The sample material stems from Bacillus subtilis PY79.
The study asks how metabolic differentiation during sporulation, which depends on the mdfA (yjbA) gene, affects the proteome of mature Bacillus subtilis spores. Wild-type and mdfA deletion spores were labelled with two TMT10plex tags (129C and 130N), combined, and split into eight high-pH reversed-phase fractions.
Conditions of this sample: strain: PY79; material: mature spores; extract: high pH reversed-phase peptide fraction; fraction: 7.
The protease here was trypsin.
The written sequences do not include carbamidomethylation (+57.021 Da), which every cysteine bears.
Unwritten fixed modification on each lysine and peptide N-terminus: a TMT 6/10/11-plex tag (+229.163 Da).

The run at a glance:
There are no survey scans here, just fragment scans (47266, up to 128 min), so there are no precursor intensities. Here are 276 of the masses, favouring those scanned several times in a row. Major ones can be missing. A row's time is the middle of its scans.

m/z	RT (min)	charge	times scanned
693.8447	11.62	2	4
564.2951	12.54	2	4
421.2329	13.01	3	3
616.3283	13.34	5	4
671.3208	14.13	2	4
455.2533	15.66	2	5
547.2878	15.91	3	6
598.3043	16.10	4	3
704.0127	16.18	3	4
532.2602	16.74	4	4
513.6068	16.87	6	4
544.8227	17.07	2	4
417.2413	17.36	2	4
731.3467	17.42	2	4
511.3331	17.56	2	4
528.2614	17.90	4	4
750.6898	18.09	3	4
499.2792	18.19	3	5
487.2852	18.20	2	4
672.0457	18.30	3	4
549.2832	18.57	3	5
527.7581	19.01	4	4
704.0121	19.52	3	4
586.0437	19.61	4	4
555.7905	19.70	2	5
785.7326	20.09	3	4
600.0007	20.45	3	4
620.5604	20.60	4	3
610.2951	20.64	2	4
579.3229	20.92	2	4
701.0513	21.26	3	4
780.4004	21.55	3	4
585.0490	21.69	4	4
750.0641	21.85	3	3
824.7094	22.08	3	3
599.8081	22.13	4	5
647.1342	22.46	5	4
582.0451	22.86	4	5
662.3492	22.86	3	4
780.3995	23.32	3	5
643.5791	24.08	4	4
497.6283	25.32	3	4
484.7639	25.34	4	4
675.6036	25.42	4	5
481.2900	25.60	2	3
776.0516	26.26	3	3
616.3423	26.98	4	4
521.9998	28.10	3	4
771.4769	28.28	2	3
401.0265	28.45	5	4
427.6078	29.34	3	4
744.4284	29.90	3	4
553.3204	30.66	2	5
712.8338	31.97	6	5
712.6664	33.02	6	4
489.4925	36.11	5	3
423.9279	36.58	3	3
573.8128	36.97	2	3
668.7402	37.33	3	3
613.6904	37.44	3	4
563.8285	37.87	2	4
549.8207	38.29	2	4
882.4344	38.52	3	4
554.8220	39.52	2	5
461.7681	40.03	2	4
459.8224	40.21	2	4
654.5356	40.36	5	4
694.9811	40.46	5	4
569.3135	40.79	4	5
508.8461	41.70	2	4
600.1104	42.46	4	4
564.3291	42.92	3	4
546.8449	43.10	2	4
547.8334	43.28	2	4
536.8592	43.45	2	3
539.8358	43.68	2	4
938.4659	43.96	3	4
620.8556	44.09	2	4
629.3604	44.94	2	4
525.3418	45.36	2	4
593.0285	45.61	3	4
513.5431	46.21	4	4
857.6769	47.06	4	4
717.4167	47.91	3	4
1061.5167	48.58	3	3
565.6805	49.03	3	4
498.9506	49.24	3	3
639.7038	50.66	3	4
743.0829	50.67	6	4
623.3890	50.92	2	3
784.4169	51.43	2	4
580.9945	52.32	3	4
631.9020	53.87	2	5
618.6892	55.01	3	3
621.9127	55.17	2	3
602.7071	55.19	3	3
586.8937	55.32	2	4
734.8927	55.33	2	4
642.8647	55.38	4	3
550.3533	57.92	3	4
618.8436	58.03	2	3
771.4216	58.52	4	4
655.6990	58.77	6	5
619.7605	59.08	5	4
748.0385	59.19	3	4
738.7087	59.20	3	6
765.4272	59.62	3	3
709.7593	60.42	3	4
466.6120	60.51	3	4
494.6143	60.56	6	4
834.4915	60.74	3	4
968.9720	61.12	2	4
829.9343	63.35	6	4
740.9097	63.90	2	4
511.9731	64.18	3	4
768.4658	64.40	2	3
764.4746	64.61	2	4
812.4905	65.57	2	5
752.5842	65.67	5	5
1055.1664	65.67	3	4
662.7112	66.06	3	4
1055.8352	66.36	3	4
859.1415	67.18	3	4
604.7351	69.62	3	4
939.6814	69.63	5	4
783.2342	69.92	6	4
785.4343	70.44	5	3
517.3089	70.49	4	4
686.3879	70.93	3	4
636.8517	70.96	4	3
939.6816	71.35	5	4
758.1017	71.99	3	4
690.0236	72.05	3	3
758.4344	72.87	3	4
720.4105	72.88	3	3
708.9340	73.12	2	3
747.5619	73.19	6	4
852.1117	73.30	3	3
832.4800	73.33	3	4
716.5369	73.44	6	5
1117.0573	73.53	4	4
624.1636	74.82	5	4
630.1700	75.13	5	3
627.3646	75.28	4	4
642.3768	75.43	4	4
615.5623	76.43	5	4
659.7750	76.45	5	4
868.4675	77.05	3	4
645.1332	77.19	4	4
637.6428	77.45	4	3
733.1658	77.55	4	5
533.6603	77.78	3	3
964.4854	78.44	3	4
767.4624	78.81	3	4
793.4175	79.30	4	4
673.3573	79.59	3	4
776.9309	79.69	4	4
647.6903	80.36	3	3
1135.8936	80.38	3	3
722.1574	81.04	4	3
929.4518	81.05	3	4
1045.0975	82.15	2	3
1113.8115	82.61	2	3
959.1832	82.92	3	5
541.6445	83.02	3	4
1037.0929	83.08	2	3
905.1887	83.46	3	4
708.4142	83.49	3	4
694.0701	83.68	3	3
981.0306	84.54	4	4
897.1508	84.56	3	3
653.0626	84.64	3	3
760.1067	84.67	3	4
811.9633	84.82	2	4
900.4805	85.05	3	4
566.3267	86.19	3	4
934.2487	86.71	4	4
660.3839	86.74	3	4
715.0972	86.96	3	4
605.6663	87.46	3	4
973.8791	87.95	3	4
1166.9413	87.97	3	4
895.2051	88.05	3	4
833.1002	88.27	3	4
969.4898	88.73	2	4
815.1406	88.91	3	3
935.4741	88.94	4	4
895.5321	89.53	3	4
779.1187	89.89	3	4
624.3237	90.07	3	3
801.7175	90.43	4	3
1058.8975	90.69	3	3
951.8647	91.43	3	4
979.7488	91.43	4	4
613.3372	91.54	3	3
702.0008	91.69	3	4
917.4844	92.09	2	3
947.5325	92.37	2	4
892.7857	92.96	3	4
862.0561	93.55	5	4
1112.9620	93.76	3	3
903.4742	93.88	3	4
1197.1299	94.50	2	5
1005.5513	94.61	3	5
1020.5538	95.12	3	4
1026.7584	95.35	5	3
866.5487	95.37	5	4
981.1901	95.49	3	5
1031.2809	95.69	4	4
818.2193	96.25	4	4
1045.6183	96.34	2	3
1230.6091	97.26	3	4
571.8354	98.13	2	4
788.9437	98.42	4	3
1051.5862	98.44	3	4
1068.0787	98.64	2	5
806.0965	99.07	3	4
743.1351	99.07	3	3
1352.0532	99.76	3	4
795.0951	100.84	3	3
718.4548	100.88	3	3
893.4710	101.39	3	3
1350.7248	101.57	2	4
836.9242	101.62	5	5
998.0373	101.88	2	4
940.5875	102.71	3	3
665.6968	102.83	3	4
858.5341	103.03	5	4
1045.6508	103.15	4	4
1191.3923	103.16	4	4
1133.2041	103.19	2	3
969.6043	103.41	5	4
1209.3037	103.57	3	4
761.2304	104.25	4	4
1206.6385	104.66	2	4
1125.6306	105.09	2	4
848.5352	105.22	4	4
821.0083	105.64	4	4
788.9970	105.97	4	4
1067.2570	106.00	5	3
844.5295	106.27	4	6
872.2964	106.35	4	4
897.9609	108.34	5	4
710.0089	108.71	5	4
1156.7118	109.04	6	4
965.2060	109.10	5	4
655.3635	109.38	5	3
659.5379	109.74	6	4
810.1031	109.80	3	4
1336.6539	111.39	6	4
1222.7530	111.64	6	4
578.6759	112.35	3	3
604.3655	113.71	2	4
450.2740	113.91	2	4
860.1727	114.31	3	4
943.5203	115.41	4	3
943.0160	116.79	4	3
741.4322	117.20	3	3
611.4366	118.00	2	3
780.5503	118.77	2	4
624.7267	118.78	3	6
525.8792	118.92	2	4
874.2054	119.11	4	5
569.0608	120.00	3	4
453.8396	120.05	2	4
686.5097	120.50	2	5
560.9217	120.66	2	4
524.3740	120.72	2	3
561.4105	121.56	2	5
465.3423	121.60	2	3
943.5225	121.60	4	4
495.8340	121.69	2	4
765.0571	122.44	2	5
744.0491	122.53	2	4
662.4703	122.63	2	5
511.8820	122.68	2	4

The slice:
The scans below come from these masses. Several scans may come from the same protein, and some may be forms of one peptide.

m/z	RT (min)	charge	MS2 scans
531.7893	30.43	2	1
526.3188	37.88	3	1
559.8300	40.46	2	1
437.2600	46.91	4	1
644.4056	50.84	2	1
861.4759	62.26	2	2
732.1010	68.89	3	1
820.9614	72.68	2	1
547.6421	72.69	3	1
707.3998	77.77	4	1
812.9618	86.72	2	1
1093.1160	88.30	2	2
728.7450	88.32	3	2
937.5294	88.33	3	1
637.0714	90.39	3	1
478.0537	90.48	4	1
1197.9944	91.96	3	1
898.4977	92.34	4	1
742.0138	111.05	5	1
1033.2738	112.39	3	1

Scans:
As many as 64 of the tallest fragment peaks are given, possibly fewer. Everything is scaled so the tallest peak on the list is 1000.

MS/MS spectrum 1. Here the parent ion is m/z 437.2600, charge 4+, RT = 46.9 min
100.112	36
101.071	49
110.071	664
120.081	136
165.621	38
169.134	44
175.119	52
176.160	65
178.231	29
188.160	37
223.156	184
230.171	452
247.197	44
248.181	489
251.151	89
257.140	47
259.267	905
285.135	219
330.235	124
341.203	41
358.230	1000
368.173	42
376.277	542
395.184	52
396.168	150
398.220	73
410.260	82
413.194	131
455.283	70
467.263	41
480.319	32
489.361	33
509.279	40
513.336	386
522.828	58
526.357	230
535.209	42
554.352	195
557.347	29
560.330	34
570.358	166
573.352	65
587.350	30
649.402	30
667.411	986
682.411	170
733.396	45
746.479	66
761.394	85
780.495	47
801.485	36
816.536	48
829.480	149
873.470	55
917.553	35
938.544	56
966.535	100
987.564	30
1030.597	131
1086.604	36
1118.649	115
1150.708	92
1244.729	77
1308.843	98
Fragment assignments: [(376.277, "y(1)"), (513.336, "y(2)"), (570.358, "y(3)"), (667.411, "y(4)"), (780.495, "y(5)"), (917.553, "y(6)"), (358.230, "b(1)"), (455.283, "b(2)"), (554.352, "b(3)"), (682.411, "b(4)"), (829.480, "b(5)"), (966.535, "b(6)"), (649.402, "y(4)-H2O"), (330.235, "a(1)"), (526.357, "a(3)"), (801.485, "a(5)"), (938.544, "a(6)"), (223.156, "int(HI-CO)"), (251.151, "int(HI)"), (257.140, "int(FH-CO)"), (285.135, "int(FH)"), (398.220, "int(FHI)"), (413.194, "int(QFH)"), (101.071, "imm Q"), (110.071, "imm H"), (120.081, "imm F"), (230.171, "whole tag")]
Match: QPVQFHIPGHK
Confidence: 0.99

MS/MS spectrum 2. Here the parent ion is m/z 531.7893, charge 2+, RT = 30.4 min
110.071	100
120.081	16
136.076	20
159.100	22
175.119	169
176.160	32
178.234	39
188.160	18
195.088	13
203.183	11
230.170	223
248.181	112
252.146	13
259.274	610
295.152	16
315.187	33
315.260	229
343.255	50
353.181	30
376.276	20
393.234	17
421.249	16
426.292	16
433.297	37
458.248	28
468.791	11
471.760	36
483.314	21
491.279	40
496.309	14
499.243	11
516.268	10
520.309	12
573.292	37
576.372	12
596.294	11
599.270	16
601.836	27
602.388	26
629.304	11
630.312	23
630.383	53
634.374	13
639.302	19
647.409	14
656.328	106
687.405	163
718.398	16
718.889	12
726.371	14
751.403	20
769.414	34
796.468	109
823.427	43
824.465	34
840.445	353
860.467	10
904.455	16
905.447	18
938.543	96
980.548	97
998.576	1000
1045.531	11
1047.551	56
Fragment assignments: [(175.119, "y(1)"), (516.268, "y(4)"), (573.292, "y(5)"), (343.255, "b(1)"), (751.403, "b(5)"), (295.152, "y(2)-NH3"), (499.243, "y(4)-NH3"), (656.328, "y(6)-CH4SO"), (426.292, "b(2)-CH4SO"), (483.314, "b(3)-CH4SO"), (630.383, "b(4)-CH4SO"), (687.405, "b(5)-CH4SO"), (824.465, "b(6)-CH4SO"), (315.260, "a(1)"), (110.071, "imm H"), (120.081, "imm F"), (230.170, "whole tag")]
Match: IM(ox)GFGHR
Confidence: 0.80
Not ruled out: LM(ox)GFGHR, probability 0.10
These differ only by I and L, which have the same mass.

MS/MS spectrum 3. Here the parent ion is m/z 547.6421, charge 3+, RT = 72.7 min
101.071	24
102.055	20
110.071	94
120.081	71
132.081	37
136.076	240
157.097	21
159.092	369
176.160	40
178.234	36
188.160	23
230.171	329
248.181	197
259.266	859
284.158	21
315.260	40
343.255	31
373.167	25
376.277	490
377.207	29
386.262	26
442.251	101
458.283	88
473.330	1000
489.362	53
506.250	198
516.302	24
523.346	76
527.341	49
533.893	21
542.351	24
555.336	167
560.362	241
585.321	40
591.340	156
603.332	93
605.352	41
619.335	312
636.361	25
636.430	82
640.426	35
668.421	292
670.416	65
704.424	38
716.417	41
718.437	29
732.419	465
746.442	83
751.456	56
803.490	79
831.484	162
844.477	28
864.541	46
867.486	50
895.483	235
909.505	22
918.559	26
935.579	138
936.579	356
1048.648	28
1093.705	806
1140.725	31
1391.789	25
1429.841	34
Fragment assignments: [(376.277, "y(1)"), (473.330, "y(2)"), (560.362, "y(3)"), (746.442, "y(4)"), (909.505, "y(5)"), (377.207, "b(1)"), (506.250, "b(2)"), (619.335, "b(3)"), (732.419, "b(4)"), (895.483, "b(5)"), (542.351, "y(3)-H2O"), (442.251, "b(2)-CH4SO"), (555.336, "b(3)-CH4SO"), (668.421, "b(4)-CH4SO"), (831.484, "b(5)-CH4SO"), (591.340, "a(3)"), (704.424, "a(4)"), (867.486, "a(5)"), (102.055, "imm E"), (136.076, "imm Y"), (159.092, "imm W"), (230.171, "whole tag")]
Match: M(ox)EILYWSPK
Confidence: 0.99

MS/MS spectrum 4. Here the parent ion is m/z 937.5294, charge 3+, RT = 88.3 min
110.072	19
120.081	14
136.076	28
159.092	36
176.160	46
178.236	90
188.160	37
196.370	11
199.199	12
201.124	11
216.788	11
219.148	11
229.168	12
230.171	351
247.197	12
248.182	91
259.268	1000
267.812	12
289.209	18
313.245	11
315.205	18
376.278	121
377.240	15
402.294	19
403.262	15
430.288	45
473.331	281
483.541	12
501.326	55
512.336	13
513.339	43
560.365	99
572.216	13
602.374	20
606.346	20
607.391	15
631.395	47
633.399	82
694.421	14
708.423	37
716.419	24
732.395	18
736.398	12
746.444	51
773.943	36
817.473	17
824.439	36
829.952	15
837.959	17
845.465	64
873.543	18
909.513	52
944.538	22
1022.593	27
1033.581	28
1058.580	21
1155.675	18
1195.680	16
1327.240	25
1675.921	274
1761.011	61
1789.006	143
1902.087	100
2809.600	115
Against scan 3, the neutral mass is about 1169.66 Da heavier. Recurring here: that scan's y(1), y(2), y(3), y(4) and y(5). Moved by the same mass: scan 3's b(2) to 1675.921 (b(11) here), b(3) to 1789.006 (b(12) here), b(4) to 1902.087 (b(13) here).
Fragment assignments: [(376.278, "y(1)"), (473.331, "y(2)"), (560.365, "y(3)"), (746.444, "y(4)"), (909.513, "y(5)"), (1022.593, "y(6)"), (430.288, "b(2)"), (501.326, "b(3)"), (602.374, "b(4)"), (716.419, "b(5)"), (845.465, "b(6)"), (944.538, "b(7)"), (1058.580, "b(8)"), (708.423, "b(9)++"), (773.943, "b(10)++"), (1675.921, "b(11)"), (1789.006, "b(12)"), (1902.087, "b(13)"), (829.952, "b(11)-NH3++"), (289.209, "a(1)"), (402.294, "a(2)"), (817.473, "a(6)"), (1761.011, "a(12)"), (732.395, "int(NKME)"), (136.076, "imm Y"), (159.092, "imm W"), (230.171, "whole tag")]
Match: SLATNEVNKMEILYWSPK
Confidence: 0.99

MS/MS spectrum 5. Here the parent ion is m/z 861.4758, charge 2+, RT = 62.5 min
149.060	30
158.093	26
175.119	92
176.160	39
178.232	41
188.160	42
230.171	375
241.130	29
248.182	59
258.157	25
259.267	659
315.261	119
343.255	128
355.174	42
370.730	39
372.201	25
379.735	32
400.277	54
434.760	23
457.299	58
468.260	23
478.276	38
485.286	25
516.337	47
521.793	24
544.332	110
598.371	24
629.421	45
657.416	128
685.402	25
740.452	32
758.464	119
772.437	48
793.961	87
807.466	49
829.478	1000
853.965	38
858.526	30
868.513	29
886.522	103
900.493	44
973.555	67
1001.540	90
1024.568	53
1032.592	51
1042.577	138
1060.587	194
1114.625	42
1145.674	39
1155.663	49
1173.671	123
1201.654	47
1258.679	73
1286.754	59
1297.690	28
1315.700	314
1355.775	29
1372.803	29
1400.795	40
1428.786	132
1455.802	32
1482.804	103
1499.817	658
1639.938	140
Fragment assignments: [(175.119, "y(1)"), (343.255, "b(1)"), (400.277, "b(2)"), (457.299, "b(3)"), (544.332, "b(4)"), (657.416, "b(5)"), (758.464, "b(6)"), (886.522, "b(7)"), (973.555, "b(8)"), (1060.587, "b(9)"), (1173.671, "b(10)"), (1286.754, "b(11)"), (1400.795, "b(12)"), (158.093, "y(1)-NH3"), (258.157, "y(2)-CH4SO"), (372.201, "y(3)-CH4SO"), (485.286, "y(4)-CH4SO"), (598.371, "y(5)-CH4SO"), (685.402, "y(6)-CH4SO"), (772.437, "y(7)-CH4SO"), (900.493, "y(8)-CH4SO"), (1001.540, "y(9)-CH4SO"), (1114.625, "y(10)-CH4SO"), (1201.654, "y(11)-CH4SO"), (1258.679, "y(12)-CH4SO"), (1315.700, "y(13)-CH4SO"), (740.452, "b(6)-H2O"), (868.513, "b(7)-H2O"), (1042.577, "b(9)-H2O"), (1155.663, "b(10)-H2O"), (315.261, "a(1)"), (516.337, "a(4)"), (629.421, "a(5)"), (858.526, "a(7)"), (1032.592, "a(9)"), (1145.674, "a(10)"), (1372.803, "a(12)"), (829.478, "p-CH4SO++"), (230.171, "whole tag")]
Match: LGGSLTQSSILNM(ox)R
Confidence: 0.99

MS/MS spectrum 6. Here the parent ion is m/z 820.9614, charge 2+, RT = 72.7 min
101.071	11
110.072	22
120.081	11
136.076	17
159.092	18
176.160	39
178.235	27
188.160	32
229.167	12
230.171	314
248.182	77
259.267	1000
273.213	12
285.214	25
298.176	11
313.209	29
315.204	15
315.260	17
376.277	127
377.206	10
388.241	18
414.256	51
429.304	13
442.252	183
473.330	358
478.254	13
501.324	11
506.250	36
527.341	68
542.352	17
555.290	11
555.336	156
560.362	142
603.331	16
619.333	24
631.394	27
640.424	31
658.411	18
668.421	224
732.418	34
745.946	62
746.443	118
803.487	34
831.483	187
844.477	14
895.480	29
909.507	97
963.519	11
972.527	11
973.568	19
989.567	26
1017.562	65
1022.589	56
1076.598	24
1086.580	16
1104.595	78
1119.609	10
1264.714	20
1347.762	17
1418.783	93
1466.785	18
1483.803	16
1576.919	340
Same neutral mass as scan 3, in a different charge state and at about the same time. Shared peaks include that scan's b(3), b(4), b(5), y(1), y(2), y(3), y(4) and y(5).
Fragment assignments: [(376.277, "y(1)"), (473.330, "y(2)"), (560.362, "y(3)"), (746.443, "y(4)"), (909.507, "y(5)"), (1022.589, "y(6)"), (1264.714, "y(8)"), (377.206, "b(1)"), (506.250, "b(2)"), (619.333, "b(3)"), (732.418, "b(4)"), (895.480, "b(5)"), (542.352, "y(3)-H2O"), (442.252, "b(2)-CH4SO"), (555.336, "b(3)-CH4SO"), (668.421, "b(4)-CH4SO"), (831.483, "b(5)-CH4SO"), (1017.562, "b(6)-CH4SO"), (1104.595, "b(7)-CH4SO"), (478.254, "a(2)"), (136.076, "imm Y"), (159.092, "imm W"), (230.171, "whole tag")]
Match: M(ox)EILYWSPK
Confidence: 0.99

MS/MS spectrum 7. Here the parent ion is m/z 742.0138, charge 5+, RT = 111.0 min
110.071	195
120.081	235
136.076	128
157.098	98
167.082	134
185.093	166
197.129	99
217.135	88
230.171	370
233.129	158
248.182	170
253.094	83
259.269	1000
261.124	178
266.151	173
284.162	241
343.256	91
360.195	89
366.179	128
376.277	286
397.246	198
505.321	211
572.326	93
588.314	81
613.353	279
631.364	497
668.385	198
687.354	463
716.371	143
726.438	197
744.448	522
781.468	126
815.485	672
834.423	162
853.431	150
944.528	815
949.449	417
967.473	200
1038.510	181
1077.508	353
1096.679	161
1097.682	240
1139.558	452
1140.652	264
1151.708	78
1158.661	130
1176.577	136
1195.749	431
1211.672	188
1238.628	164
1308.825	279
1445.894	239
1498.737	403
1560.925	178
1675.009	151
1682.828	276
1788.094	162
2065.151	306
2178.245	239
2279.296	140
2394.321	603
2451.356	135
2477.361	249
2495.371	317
Fragment assignments: [(588.314, "y(5)"), (716.371, "y(6)"), (853.431, "y(7)"), (967.473, "y(8)"), (1038.510, "y(9)"), (1139.558, "y(10)"), (1238.628, "y(11)"), (1498.737, "y(13)"), (1682.828, "y(15)"), (631.364, "b(5)"), (744.448, "b(6)"), (815.485, "b(7)"), (944.528, "b(8)"), (1158.661, "b(10)"), (613.353, "b(5)-H2O"), (726.438, "b(6)-H2O"), (1140.652, "b(10)-H2O"), (157.098, "int(PS-CO)"), (167.082, "int(PS-H2O)"), (185.093, "int(PS)"), (233.129, "int(PY-CO)"), (261.124, "int(PY)"), (266.151, "int(PSV-H2O)"), (284.162, "int(PSV)"), (360.195, "int(PYV)"), (397.246, "int(IPSV)"), (110.071, "imm H"), (136.076, "imm Y"), (230.171, "whole tag")]
Match: AGATTIAEITALGIPSVLIPSPYVTANHQEVNAR at M+2
Confidence: 0.90

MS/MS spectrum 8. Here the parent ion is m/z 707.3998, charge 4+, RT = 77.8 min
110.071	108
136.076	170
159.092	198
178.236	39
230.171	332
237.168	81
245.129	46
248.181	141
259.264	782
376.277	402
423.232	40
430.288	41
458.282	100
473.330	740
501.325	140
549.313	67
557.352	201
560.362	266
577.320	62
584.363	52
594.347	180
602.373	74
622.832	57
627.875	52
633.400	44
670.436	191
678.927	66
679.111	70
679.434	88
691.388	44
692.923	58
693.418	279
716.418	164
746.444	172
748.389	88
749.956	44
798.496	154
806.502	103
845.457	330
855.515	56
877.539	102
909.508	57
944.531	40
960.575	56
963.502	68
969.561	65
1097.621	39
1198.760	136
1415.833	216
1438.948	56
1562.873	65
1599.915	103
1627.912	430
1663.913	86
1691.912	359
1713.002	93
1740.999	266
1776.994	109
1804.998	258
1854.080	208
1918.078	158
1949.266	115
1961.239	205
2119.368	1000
Against scan 4, this peptide measures about 16.00 Da heavier. The peaks in common include scan 4's b(5), b(6), b(7), y(1), y(2), y(3), y(4) and y(5). Shifted by that mass: scan 4's b(11) to 1691.912, b(12) to 1804.998, b(13) to 1918.078.
Fragment assignments: [(376.277, "y(1)"), (473.330, "y(2)"), (237.168, "y(2)++"), (560.362, "y(3)"), (746.444, "y(4)"), (909.508, "y(5)"), (430.288, "b(2)"), (501.325, "b(3)"), (602.373, "b(4)"), (716.418, "b(5)"), (845.457, "b(6)"), (944.531, "b(7)"), (1415.833, "b(9)"), (1562.873, "b(10)"), (1691.912, "b(11)"), (1804.998, "b(12)"), (1918.078, "b(13)"), (584.363, "b(4)-H2O"), (1627.912, "b(11)-CH4SO"), (1740.999, "b(12)-CH4SO"), (1854.080, "b(13)-CH4SO"), (1663.913, "a(11)"), (1776.994, "a(12)"), (748.389, "int(NKM(ox)E)"), (136.076, "imm Y"), (159.092, "imm W"), (230.171, "whole tag")]
Match: SLATNEVNKM(ox)EILYWSPK
Confidence: 0.99

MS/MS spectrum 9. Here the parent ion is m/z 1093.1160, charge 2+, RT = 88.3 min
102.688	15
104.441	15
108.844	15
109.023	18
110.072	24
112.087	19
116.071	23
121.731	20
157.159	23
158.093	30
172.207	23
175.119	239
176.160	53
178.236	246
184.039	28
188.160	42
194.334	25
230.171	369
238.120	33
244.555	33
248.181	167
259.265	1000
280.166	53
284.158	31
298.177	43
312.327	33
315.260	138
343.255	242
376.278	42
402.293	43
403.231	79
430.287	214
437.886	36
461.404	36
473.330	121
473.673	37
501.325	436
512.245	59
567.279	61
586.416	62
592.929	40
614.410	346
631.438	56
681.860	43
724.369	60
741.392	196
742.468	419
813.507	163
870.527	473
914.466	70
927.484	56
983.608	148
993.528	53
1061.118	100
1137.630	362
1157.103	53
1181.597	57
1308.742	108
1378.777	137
Fragment assignments: [(175.119, "y(1)"), (403.231, "y(3)"), (343.255, "b(1)"), (430.287, "b(2)"), (501.325, "b(3)"), (614.410, "b(4)"), (742.468, "b(5)"), (813.507, "b(6)"), (870.527, "b(7)"), (983.608, "b(8)"), (158.093, "y(1)-NH3"), (741.392, "y(7)-CH4SO"), (1137.630, "y(11)-CH4SO"), (1378.777, "y(14)-CH4SO"), (315.260, "a(1)"), (402.293, "a(2)"), (473.330, "a(3)"), (586.416, "a(4)"), (280.166, "int(PLS-H2O)"), (298.177, "int(PLS)"), (112.087, "imm R-NH3"), (230.171, "whole tag")]
Match: LSALQAGLPLSVPGM(ox)TIDR at M+1
Confidence: 0.65
Not ruled out: LSALQAGLPLSVP(ox)GMTIDR at M+1, probability 0.30
The peaks do not settle the modification site.

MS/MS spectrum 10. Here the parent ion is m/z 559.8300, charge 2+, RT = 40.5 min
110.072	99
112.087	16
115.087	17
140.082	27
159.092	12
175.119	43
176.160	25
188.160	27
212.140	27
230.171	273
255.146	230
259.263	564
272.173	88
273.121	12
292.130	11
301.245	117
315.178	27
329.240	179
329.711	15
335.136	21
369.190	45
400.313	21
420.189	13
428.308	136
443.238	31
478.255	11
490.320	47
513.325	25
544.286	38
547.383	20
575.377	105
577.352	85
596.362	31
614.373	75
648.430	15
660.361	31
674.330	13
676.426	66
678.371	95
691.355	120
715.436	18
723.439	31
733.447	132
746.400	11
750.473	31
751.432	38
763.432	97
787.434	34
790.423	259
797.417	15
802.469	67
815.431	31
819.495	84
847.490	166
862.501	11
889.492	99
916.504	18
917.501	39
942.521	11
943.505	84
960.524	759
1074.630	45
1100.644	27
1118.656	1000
Fragment assignments: [(175.119, "y(1)"), (272.173, "y(2)"), (443.238, "y(4)"), (544.286, "y(5)"), (691.355, "y(6)"), (790.423, "y(7)"), (329.240, "b(1)"), (428.308, "b(2)"), (575.377, "b(3)"), (676.426, "b(4)"), (733.447, "b(5)"), (847.490, "b(6)"), (255.146, "y(2)-NH3"), (369.190, "y(3)-NH3"), (674.330, "y(6)-NH3"), (715.436, "b(5)-H2O"), (301.245, "a(1)"), (400.313, "a(2)"), (547.383, "a(3)"), (648.430, "a(4)"), (819.495, "a(6)"), (1118.656, "p"), (273.121, "int(TGN)"), (420.189, "int(FTGN)"), (112.087, "imm R-NH3"), (230.171, "whole tag")]
Match: VVFTGNPR
Confidence: 0.99
Likely co-fragmented peptide: M(ox)TVTHVWSGGK, charge 3, m/z 559.64; its peaks: b(2) 478.255, y(3) 490.320, y(4) 577.352, b(4) 678.371, y(5) 763.432, b(5) 815.431, y(6) 862.501

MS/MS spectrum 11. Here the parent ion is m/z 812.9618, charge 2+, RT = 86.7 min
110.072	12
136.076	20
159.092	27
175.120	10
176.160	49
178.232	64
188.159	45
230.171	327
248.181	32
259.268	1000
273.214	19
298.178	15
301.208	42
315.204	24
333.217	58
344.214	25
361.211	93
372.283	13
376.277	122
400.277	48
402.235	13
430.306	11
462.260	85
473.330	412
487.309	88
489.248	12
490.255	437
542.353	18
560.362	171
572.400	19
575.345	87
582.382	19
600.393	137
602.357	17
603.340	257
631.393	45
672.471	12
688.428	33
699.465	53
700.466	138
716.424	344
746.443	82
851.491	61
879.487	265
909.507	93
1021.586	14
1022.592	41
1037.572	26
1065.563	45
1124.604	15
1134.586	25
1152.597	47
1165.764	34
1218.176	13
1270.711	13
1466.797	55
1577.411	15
Compared with scan 3, the neutral mass is about 16.00 Da lighter. Shared peaks include that scan's y(1), y(2), y(3), y(4) and y(5). Moved by the same mass: scan 3's b(1) to 361.211, b(2) to 490.255, b(3) to 603.340, b(4) to 716.424, b(5) to 879.487.
Fragment assignments: [(376.277, "y(1)"), (473.330, "y(2)"), (560.362, "y(3)"), (746.443, "y(4)"), (909.507, "y(5)"), (1022.592, "y(6)"), (361.211, "b(1)"), (490.255, "b(2)"), (603.340, "b(3)"), (716.424, "b(4)"), (879.487, "b(5)"), (1065.563, "b(6)"), (1152.597, "b(7)"), (542.353, "y(3)-H2O"), (1134.586, "b(7)-H2O"), (333.217, "a(1)"), (462.260, "a(2)"), (575.345, "a(3)"), (688.428, "a(4)"), (851.491, "a(5)"), (1037.572, "a(6)"), (1124.604, "a(7)"), (136.076, "imm Y"), (159.092, "imm W"), (230.171, "whole tag")]
Match: MEILYWSPK
Confidence: 0.99

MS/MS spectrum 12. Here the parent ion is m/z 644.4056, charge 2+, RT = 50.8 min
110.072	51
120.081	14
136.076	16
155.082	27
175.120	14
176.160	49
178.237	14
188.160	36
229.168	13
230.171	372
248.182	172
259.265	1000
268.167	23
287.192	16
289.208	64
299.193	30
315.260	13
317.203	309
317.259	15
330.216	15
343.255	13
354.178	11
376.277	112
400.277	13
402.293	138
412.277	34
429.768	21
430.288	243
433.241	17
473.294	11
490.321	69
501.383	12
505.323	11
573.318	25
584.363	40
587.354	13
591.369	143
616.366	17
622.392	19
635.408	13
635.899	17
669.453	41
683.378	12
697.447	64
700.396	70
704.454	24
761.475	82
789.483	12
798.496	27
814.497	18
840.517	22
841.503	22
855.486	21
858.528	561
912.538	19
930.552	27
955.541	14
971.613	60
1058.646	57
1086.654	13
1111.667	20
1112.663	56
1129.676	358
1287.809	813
Fragment assignments: [(376.277, "y(1)"), (490.321, "y(2)"), (591.369, "y(3)"), (704.454, "y(4)"), (761.475, "y(5)"), (858.528, "y(6)"), (429.768, "y(6)++"), (971.613, "y(7)"), (317.203, "b(1)"), (430.288, "b(2)"), (584.363, "b(4)"), (697.447, "b(5)"), (798.496, "b(6)"), (912.538, "b(7)"), (473.294, "y(2)-NH3"), (840.517, "y(6)-H2O"), (841.503, "y(6)-NH3"), (412.277, "b(2)-H2O"), (289.208, "a(1)"), (402.293, "a(2)"), (669.453, "a(5)"), (635.408, "p-H2O++"), (635.899, "p-NH3++"), (1287.809, "p"), (268.167, "int(LPG)"), (230.171, "whole tag")]
Match: SLPGITNK
Confidence: 0.99

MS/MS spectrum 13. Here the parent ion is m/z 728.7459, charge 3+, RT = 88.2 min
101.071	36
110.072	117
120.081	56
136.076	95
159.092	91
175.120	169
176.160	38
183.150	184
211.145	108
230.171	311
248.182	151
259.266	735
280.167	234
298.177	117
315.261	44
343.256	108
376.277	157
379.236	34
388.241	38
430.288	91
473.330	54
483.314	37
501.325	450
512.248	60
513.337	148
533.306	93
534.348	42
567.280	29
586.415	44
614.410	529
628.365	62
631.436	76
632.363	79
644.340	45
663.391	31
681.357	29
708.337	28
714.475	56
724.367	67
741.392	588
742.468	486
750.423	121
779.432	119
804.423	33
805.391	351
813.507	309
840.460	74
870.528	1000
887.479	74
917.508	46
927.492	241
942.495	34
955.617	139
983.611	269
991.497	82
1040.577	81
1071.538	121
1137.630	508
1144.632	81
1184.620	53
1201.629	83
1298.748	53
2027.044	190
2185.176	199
Fragment assignments: [(175.120, "y(1)"), (708.337, "y(6)"), (805.391, "y(7)"), (991.497, "y(9)"), (1201.629, "y(11)"), (343.256, "b(1)"), (430.288, "b(2)"), (501.325, "b(3)"), (614.410, "b(4)"), (742.468, "b(5)"), (813.507, "b(6)"), (870.528, "b(7)"), (983.611, "b(8)"), (644.340, "y(6)-CH4SO"), (741.392, "y(7)-CH4SO"), (840.460, "y(8)-CH4SO"), (927.492, "y(9)-CH4SO"), (1040.577, "y(10)-CH4SO"), (1137.630, "y(11)-CH4SO"), (483.314, "b(3)-H2O"), (315.261, "a(1)"), (473.330, "a(3)"), (586.415, "a(4)"), (714.475, "a(5)"), (955.617, "a(8)"), (183.150, "int(LP-CO)"), (211.145, "int(LP)"), (280.167, "int(PLS-H2O)"), (298.177, "int(PLS)"), (101.071, "imm Q"), (230.171, "whole tag")]
Match: LSALQAGLPLSVPGM(ox)TIDR
Confidence: 0.99

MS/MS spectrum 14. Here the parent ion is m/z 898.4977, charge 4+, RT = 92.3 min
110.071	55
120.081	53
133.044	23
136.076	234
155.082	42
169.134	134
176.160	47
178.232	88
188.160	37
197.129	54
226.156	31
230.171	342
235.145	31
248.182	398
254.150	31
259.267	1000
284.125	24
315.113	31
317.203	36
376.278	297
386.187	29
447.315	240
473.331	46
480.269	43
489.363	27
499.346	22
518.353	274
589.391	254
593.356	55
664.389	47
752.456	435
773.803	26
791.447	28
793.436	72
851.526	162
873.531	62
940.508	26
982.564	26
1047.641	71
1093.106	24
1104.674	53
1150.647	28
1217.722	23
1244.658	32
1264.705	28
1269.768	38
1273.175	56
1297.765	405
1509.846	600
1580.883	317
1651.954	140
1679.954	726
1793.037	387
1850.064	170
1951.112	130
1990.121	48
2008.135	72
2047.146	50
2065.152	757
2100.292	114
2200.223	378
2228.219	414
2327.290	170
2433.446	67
Fragment assignments: [(376.278, "y(1)"), (447.315, "y(2)"), (518.353, "y(3)"), (589.391, "y(4)"), (752.456, "y(5)"), (851.526, "y(6)"), (1047.641, "y(8)"), (1104.674, "y(9)"), (1264.705, "y(10)"), (317.203, "b(1)"), (480.269, "b(2)"), (593.356, "b(3)"), (664.389, "b(4)"), (793.436, "b(5)"), (940.508, "b(6)"), (1297.765, "b(7)"), (1509.846, "b(9)"), (1580.883, "b(10)"), (1679.954, "b(11)"), (1793.037, "b(12)"), (1850.064, "b(13)"), (1951.112, "b(14)"), (2008.135, "b(15)"), (2065.152, "b(16)"), (2228.219, "b(17)"), (2327.290, "b(18)"), (1990.121, "b(15)-H2O"), (2047.146, "b(16)-H2O"), (1269.768, "a(7)"), (1651.954, "a(11)"), (2200.223, "a(17)"), (155.082, "int(GP)"), (169.134, "int(PV-CO)"), (197.129, "int(PV)"), (254.150, "int(GPV)"), (284.125, "int(PDA)"), (315.113, "int(CGP)"), (120.081, "imm F"), (133.044, "imm C(cam)"), (136.076, "imm Y"), (230.171, "whole tag")]
Match: SYLAEFKPDAVIGTGGYVCGPVVYAAAK
Confidence: 0.99

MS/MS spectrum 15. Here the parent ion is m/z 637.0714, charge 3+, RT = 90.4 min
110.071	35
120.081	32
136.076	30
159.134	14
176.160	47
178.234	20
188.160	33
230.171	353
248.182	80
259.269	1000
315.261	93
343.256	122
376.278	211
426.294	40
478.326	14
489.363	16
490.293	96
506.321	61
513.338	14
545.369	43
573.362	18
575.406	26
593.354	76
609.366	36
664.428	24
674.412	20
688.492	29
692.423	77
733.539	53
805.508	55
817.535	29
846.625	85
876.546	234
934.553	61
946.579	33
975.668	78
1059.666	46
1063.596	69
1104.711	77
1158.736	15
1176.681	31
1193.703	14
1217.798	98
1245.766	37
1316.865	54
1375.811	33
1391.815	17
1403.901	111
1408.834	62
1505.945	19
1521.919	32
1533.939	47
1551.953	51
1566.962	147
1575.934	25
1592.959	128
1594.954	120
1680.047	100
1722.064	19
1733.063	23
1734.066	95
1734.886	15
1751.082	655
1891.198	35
Fragment assignments: [(376.278, "y(1)"), (733.539, "y(2)"), (846.625, "y(3)"), (975.668, "y(4)"), (1104.711, "y(5)"), (1217.798, "y(6)"), (1316.865, "y(7)"), (1403.901, "y(8)"), (1566.962, "y(9)"), (343.256, "b(1)"), (506.321, "b(2)"), (593.354, "b(3)"), (692.423, "b(4)"), (805.508, "b(5)"), (934.553, "b(6)"), (1063.596, "b(7)"), (1176.681, "b(8)"), (1533.939, "b(9)"), (674.412, "b(4)-H2O"), (315.261, "a(1)"), (478.326, "a(2)"), (664.428, "a(4)"), (1505.945, "a(9)"), (136.076, "imm Y"), (230.171, "whole tag")]
Match: LYSVLEELKK
Confidence: 0.99

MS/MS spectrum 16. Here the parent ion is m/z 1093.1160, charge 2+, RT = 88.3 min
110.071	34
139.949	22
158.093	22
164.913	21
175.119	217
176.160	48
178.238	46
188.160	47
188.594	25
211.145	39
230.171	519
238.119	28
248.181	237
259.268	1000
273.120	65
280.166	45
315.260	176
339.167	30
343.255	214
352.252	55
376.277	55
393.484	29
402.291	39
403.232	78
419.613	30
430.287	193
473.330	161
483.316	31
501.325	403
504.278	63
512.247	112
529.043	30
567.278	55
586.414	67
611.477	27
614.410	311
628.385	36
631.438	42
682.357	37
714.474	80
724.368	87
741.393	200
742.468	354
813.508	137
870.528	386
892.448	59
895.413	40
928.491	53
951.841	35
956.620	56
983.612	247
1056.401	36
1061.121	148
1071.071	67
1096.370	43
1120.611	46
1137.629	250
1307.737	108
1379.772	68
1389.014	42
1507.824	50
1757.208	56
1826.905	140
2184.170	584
Fragment assignments: [(175.119, "y(1)"), (403.232, "y(3)"), (504.278, "y(4)"), (343.255, "b(1)"), (430.287, "b(2)"), (501.325, "b(3)"), (614.410, "b(4)"), (742.468, "b(5)"), (813.508, "b(6)"), (870.528, "b(7)"), (983.612, "b(8)"), (158.093, "y(1)-NH3"), (273.120, "y(2)-NH3"), (741.393, "y(7)-CH4SO"), (1137.629, "y(11)-CH4SO"), (1307.737, "y(13)-CH4SO"), (483.316, "b(3)-H2O"), (315.260, "a(1)"), (402.291, "a(2)"), (473.330, "a(3)"), (586.414, "a(4)"), (714.474, "a(5)"), (230.171, "whole tag")]
Match: LSALQAGLPLSVPGM(ox)TIDR at M+1
Confidence: 0.60
Not ruled out: LSALQAGLPLSVP(ox)GMTIDR at M+1, probability 0.35
The peaks do not settle the modification site.

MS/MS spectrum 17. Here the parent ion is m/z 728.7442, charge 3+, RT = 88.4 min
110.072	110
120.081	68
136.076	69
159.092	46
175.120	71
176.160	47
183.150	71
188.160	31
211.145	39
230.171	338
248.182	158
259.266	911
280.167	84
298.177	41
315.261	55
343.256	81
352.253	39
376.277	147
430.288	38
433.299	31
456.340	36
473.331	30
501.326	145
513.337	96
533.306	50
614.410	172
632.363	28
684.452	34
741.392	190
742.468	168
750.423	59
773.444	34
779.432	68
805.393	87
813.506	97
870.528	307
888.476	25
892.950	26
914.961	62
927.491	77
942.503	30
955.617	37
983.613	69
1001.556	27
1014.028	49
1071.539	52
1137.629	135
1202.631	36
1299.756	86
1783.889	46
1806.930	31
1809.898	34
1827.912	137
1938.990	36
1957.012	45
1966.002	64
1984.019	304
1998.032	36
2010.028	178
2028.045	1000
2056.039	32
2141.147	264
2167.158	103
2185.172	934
The same precursor as scan 13 and at about the same time. Recurring here: that scan's b(3), b(4), b(5), b(6), b(7), b(8), y(1) and y(7).
Fragment assignments: [(175.120, "y(1)"), (805.393, "y(7)"), (343.256, "b(1)"), (430.288, "b(2)"), (501.326, "b(3)"), (614.410, "b(4)"), (742.468, "b(5)"), (813.506, "b(6)"), (870.528, "b(7)"), (983.613, "b(8)"), (741.392, "y(7)-CH4SO"), (927.491, "y(9)-CH4SO"), (1137.629, "y(11)-CH4SO"), (315.261, "a(1)"), (473.331, "a(3)"), (955.617, "a(8)"), (230.171, "whole tag")]
Match: LSALQAGLPLSVPGM(ox)TIDR
Confidence: 0.99

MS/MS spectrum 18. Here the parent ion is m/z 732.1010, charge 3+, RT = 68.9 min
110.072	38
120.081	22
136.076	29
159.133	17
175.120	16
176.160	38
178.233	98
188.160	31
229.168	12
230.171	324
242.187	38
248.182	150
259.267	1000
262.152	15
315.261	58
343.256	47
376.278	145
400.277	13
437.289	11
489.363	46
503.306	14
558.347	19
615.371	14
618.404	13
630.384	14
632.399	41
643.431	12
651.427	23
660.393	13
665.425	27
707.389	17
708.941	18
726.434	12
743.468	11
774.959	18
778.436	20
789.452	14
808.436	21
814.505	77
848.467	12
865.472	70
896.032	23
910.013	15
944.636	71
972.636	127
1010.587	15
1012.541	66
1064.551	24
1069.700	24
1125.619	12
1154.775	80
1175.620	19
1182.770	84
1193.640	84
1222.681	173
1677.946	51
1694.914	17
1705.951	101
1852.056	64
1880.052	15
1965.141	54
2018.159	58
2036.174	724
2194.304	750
Fragment assignments: [(376.278, "y(1)"), (489.363, "y(2)"), (618.404, "y(3)"), (778.436, "y(4)"), (865.472, "y(5)"), (1012.541, "y(6)"), (1125.619, "y(7)"), (1222.681, "y(8)"), (1852.056, "y(13)"), (343.256, "b(1)"), (400.277, "b(2)"), (558.347, "b(4)"), (615.371, "b(5)"), (972.636, "b(6)"), (1182.770, "b(8)"), (665.425, "b(9)++"), (708.941, "b(10)++"), (1705.951, "b(12)"), (910.013, "b(13)++"), (315.261, "a(1)"), (944.636, "a(6)"), (1154.775, "a(8)"), (1677.946, "a(12)"), (726.434, "p-NH3+++"), (2194.304, "p"), (120.081, "imm F"), (230.171, "whole tag")]
Match: LGSAGKPLFSCEIK
Confidence: 0.99

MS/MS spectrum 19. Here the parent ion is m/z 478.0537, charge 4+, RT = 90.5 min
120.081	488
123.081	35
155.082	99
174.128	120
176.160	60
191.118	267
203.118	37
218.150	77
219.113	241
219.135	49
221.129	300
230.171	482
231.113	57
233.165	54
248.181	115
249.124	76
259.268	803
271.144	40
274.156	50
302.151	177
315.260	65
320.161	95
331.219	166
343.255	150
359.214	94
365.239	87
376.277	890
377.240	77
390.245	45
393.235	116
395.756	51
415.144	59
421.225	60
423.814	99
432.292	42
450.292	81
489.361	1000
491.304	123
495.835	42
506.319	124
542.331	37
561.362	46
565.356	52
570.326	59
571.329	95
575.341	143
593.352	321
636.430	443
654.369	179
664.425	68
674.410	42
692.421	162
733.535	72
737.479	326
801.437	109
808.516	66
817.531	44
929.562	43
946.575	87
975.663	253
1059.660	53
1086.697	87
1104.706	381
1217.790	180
Same neutral mass as scan 15, in a different charge state and at about the same time. Shared peaks include that scan's b(2), b(3), b(4), y(1), y(2), y(4), y(5) and y(6).
Fragment assignments: [(376.277, "y(1)"), (733.535, "y(2)"), (423.814, "y(3)++"), (975.663, "y(4)"), (1104.706, "y(5)"), (1217.790, "y(6)"), (343.255, "b(1)"), (506.319, "b(2)"), (593.352, "b(3)"), (692.421, "b(4)"), (1086.697, "y(5)-H2O"), (575.341, "b(3)-H2O"), (674.410, "b(4)-H2O"), (315.260, "a(1)"), (565.356, "a(3)"), (664.425, "a(4)"), (230.171, "whole tag")]
Match: LYSVLEELKK
Confidence: 0.99

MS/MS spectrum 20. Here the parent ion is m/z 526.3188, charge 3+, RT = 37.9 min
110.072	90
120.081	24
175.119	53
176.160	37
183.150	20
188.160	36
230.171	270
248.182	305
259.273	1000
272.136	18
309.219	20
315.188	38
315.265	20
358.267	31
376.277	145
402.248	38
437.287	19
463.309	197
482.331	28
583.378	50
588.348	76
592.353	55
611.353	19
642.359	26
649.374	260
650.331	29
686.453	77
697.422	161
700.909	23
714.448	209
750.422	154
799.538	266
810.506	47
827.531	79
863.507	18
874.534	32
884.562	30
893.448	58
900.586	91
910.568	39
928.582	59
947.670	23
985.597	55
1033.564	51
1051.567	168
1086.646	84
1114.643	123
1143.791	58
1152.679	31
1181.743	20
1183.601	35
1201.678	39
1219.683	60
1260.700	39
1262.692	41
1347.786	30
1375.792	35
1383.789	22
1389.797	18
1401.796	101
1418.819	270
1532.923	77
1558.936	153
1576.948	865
Fragment assignments: [(376.277, "y(1)"), (463.309, "y(2)"), (592.353, "y(3)"), (649.374, "y(4)"), (750.422, "y(5)"), (863.507, "y(6)"), (714.448, "b(4)"), (827.531, "b(5)"), (928.582, "b(6)"), (985.597, "b(7)"), (1114.643, "b(8)"), (1201.678, "b(9)"), (358.267, "y(1)-H2O"), (482.331, "b(2)-NH3"), (583.378, "b(3)-NH3"), (697.422, "b(4)-NH3"), (810.506, "b(5)-NH3"), (910.568, "b(6)-H2O"), (686.453, "a(4)"), (799.538, "a(5)"), (900.586, "a(6)"), (1086.646, "a(8)"), (1576.948, "p"), (230.171, "whole tag")]
Match: RLTNLTGESK
Confidence: 0.99

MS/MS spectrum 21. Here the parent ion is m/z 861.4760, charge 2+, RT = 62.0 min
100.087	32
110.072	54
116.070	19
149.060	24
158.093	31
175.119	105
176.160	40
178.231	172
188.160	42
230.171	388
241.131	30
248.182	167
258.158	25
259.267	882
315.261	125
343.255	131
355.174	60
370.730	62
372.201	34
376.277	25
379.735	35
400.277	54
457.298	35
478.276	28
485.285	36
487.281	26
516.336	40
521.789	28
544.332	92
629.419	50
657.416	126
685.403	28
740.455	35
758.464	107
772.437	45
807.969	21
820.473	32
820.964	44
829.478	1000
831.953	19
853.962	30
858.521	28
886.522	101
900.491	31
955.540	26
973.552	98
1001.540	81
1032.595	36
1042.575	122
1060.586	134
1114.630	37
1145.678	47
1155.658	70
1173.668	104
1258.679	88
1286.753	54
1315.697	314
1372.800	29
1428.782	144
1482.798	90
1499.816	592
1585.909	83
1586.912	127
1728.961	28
Same precursor as scan 5. The peaks in common include that scan's b(5), b(6), b(7), b(8), b(9), b(10), b(11) and y(1).
Fragment assignments: [(175.119, "y(1)"), (343.255, "b(1)"), (400.277, "b(2)"), (457.298, "b(3)"), (544.332, "b(4)"), (657.416, "b(5)"), (758.464, "b(6)"), (886.522, "b(7)"), (973.552, "b(8)"), (1060.586, "b(9)"), (1173.668, "b(10)"), (1286.753, "b(11)"), (158.093, "y(1)-NH3"), (258.158, "y(2)-CH4SO"), (372.201, "y(3)-CH4SO"), (485.285, "y(4)-CH4SO"), (685.403, "y(6)-CH4SO"), (772.437, "y(7)-CH4SO"), (900.491, "y(8)-CH4SO"), (1001.540, "y(9)-CH4SO"), (1114.630, "y(10)-CH4SO"), (1258.679, "y(12)-CH4SO"), (1315.697, "y(13)-CH4SO"), (740.455, "b(6)-H2O"), (955.540, "b(8)-H2O"), (1042.575, "b(9)-H2O"), (1155.658, "b(10)-H2O"), (315.261, "a(1)"), (516.336, "a(4)"), (629.419, "a(5)"), (1032.595, "a(9)"), (1145.678, "a(10)"), (829.478, "p-CH4SO++"), (230.171, "whole tag")]
Match: LGGSLTQSSILNM(ox)R
Confidence: 0.99

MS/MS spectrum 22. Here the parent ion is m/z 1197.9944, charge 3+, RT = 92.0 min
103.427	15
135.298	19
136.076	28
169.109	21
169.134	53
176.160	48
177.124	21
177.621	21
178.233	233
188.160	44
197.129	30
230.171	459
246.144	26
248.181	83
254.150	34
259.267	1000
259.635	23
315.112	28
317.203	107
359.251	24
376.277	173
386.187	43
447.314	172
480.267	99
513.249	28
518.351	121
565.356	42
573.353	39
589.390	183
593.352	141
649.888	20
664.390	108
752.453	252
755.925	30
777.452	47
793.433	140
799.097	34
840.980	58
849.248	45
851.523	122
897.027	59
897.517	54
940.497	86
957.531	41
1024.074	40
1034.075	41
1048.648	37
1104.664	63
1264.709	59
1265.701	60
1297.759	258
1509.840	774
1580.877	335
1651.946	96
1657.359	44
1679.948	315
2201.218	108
Fragment assignments: [(376.277, "y(1)"), (447.314, "y(2)"), (518.351, "y(3)"), (589.390, "y(4)"), (752.453, "y(5)"), (851.523, "y(6)"), (1104.664, "y(9)"), (317.203, "b(1)"), (480.267, "b(2)"), (593.352, "b(3)"), (664.390, "b(4)"), (793.433, "b(5)"), (940.497, "b(6)"), (1297.759, "b(7)"), (1509.840, "b(9)"), (1580.877, "b(10)"), (1679.948, "b(11)"), (897.027, "b(12)++"), (359.251, "y(1)-NH3"), (1024.074, "b(16)-H2O++"), (565.356, "a(3)"), (1651.946, "a(11)"), (169.134, "int(PV-CO)"), (197.129, "int(PV)"), (254.150, "int(GPV)"), (315.112, "int(CGP)"), (136.076, "imm Y"), (230.171, "whole tag")]
Match: SYLAEFKPDAVIGTGGYVCGPVVYAAAK at M+1
Confidence: 0.99

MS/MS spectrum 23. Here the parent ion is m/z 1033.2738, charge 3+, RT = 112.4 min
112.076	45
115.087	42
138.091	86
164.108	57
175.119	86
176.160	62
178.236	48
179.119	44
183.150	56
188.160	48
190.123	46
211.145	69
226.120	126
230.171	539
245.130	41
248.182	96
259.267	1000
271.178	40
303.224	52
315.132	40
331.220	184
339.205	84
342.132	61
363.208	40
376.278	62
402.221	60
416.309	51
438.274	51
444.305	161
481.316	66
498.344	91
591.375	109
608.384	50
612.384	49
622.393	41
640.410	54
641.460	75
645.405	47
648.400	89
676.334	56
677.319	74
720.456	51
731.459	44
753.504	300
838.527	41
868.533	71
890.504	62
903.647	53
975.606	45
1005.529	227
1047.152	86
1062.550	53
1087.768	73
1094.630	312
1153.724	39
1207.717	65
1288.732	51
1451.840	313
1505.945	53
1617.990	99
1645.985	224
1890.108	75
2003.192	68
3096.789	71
Fragment assignments: [(175.119, "y(1)"), (498.344, "y(4)"), (753.504, "y(7)"), (868.533, "y(8)"), (1094.630, "y(10)"), (1207.717, "y(11)"), (1451.840, "y(13)"), (331.220, "b(1)"), (444.305, "b(2)"), (591.375, "b(3)"), (648.400, "b(4)"), (890.504, "b(6)"), (1005.529, "b(7)"), (1062.550, "b(8)"), (1288.732, "b(10)"), (1645.985, "b(11)"), (1890.108, "b(13)"), (2003.192, "b(14)"), (271.178, "y(2)-NH3"), (481.316, "y(4)-NH3"), (303.224, "a(1)"), (416.309, "a(2)"), (1617.990, "a(11)"), (183.150, "int(LP-CO)"), (211.145, "int(LP)"), (245.130, "int(PF)"), (342.132, "int(PED)"), (641.460, "int(GLLK)"), (230.171, "whole tag")]
Match: TIFGNQN(deam)GLLKPFLPEDLAAPIIR at M+1
Confidence: 0.90

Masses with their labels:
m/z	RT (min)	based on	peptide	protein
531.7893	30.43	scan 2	IM(ox)GFGHR (I or L uncertain)	citZ (or a close relative)
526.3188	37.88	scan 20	RLTNLTGESK	citZ
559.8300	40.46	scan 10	VVFTGNPR	murG
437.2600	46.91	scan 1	QPVQFHIPGHK	speA
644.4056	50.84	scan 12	SLPGITNK	murG
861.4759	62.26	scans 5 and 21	LGGSLTQSSILNM(ox)R	speA
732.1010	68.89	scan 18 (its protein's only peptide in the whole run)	LGSAGKPLFSCEIK	menE (rests on one peptide)
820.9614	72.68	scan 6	M(ox)EILYWSPK	yjbC
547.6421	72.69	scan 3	M(ox)EILYWSPK	yjbC
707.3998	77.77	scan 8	SLATNEVNKM(ox)EILYWSPK	yjbC
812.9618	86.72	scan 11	MEILYWSPK	yjbC
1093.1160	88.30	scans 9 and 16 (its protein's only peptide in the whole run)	LSALQAGLPLSVPGM(ox)TIDR at M+1 (site uncertain)	yhfS (rests on one peptide)
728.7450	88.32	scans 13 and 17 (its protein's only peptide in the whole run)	LSALQAGLPLSVPGM(ox)TIDR	yhfS (rests on one peptide)
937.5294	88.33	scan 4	SLATNEVNKMEILYWSPK	yjbC
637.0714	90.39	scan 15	LYSVLEELKK	murG
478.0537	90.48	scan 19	LYSVLEELKK	murG
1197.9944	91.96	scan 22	SYLAEFKPDAVIGTGGYVCGPVVYAAAK at M+1	murG
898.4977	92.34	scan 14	SYLAEFKPDAVIGTGGYVCGPVVYAAAK	murG
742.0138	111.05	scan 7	AGATTIAEITALGIPSVLIPSPYVTANHQEVNAR at M+2	murG
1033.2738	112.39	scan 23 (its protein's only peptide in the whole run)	TIFGNQN(deam)GLLKPFLPEDLAAPIIR at M+1	yhfS (rests on one peptide)

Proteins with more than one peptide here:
- Scans 1, 5 and 21: 2 peptides of Arginine decarboxylase (speA, P21885). These scans cover residues 19-29 and 227-240 of its 490 residues.
- Scans 2 and 20: 2 peptides of Citrate synthase 2 (citZ, P39120). These scans cover residues 252-258 and 276-285 of its 372 residues. 1 of the peptides could also come from a close relative.
- Scans 3, 4, 6, 8 and 11: 2 peptides of Putative acetyltransferase YjbC (yjbC, O31601). These scans cover residues 121-138 of its 192 residues.
- Scans 7, 10, 12, 14, 15, 19 and 22: 5 peptides of UDP-N-acetylglucosamine--N-acetylmuramyl-(pentapeptide) pyrophosphoryl-undecaprenol N-acetylglucosamine transferase (murG, P37585). These scans cover residues 86-113, 125-132, 157-164, 267-300 and 354-363 of its 363 residues.
- Scans 9, 13, 16, 17 and 23: 2 peptides of Putative acetyl-CoA C-acetyltransferase YhfS (yhfS, O07618). These scans cover residues 11-34 and 62-80 of its 364 residues.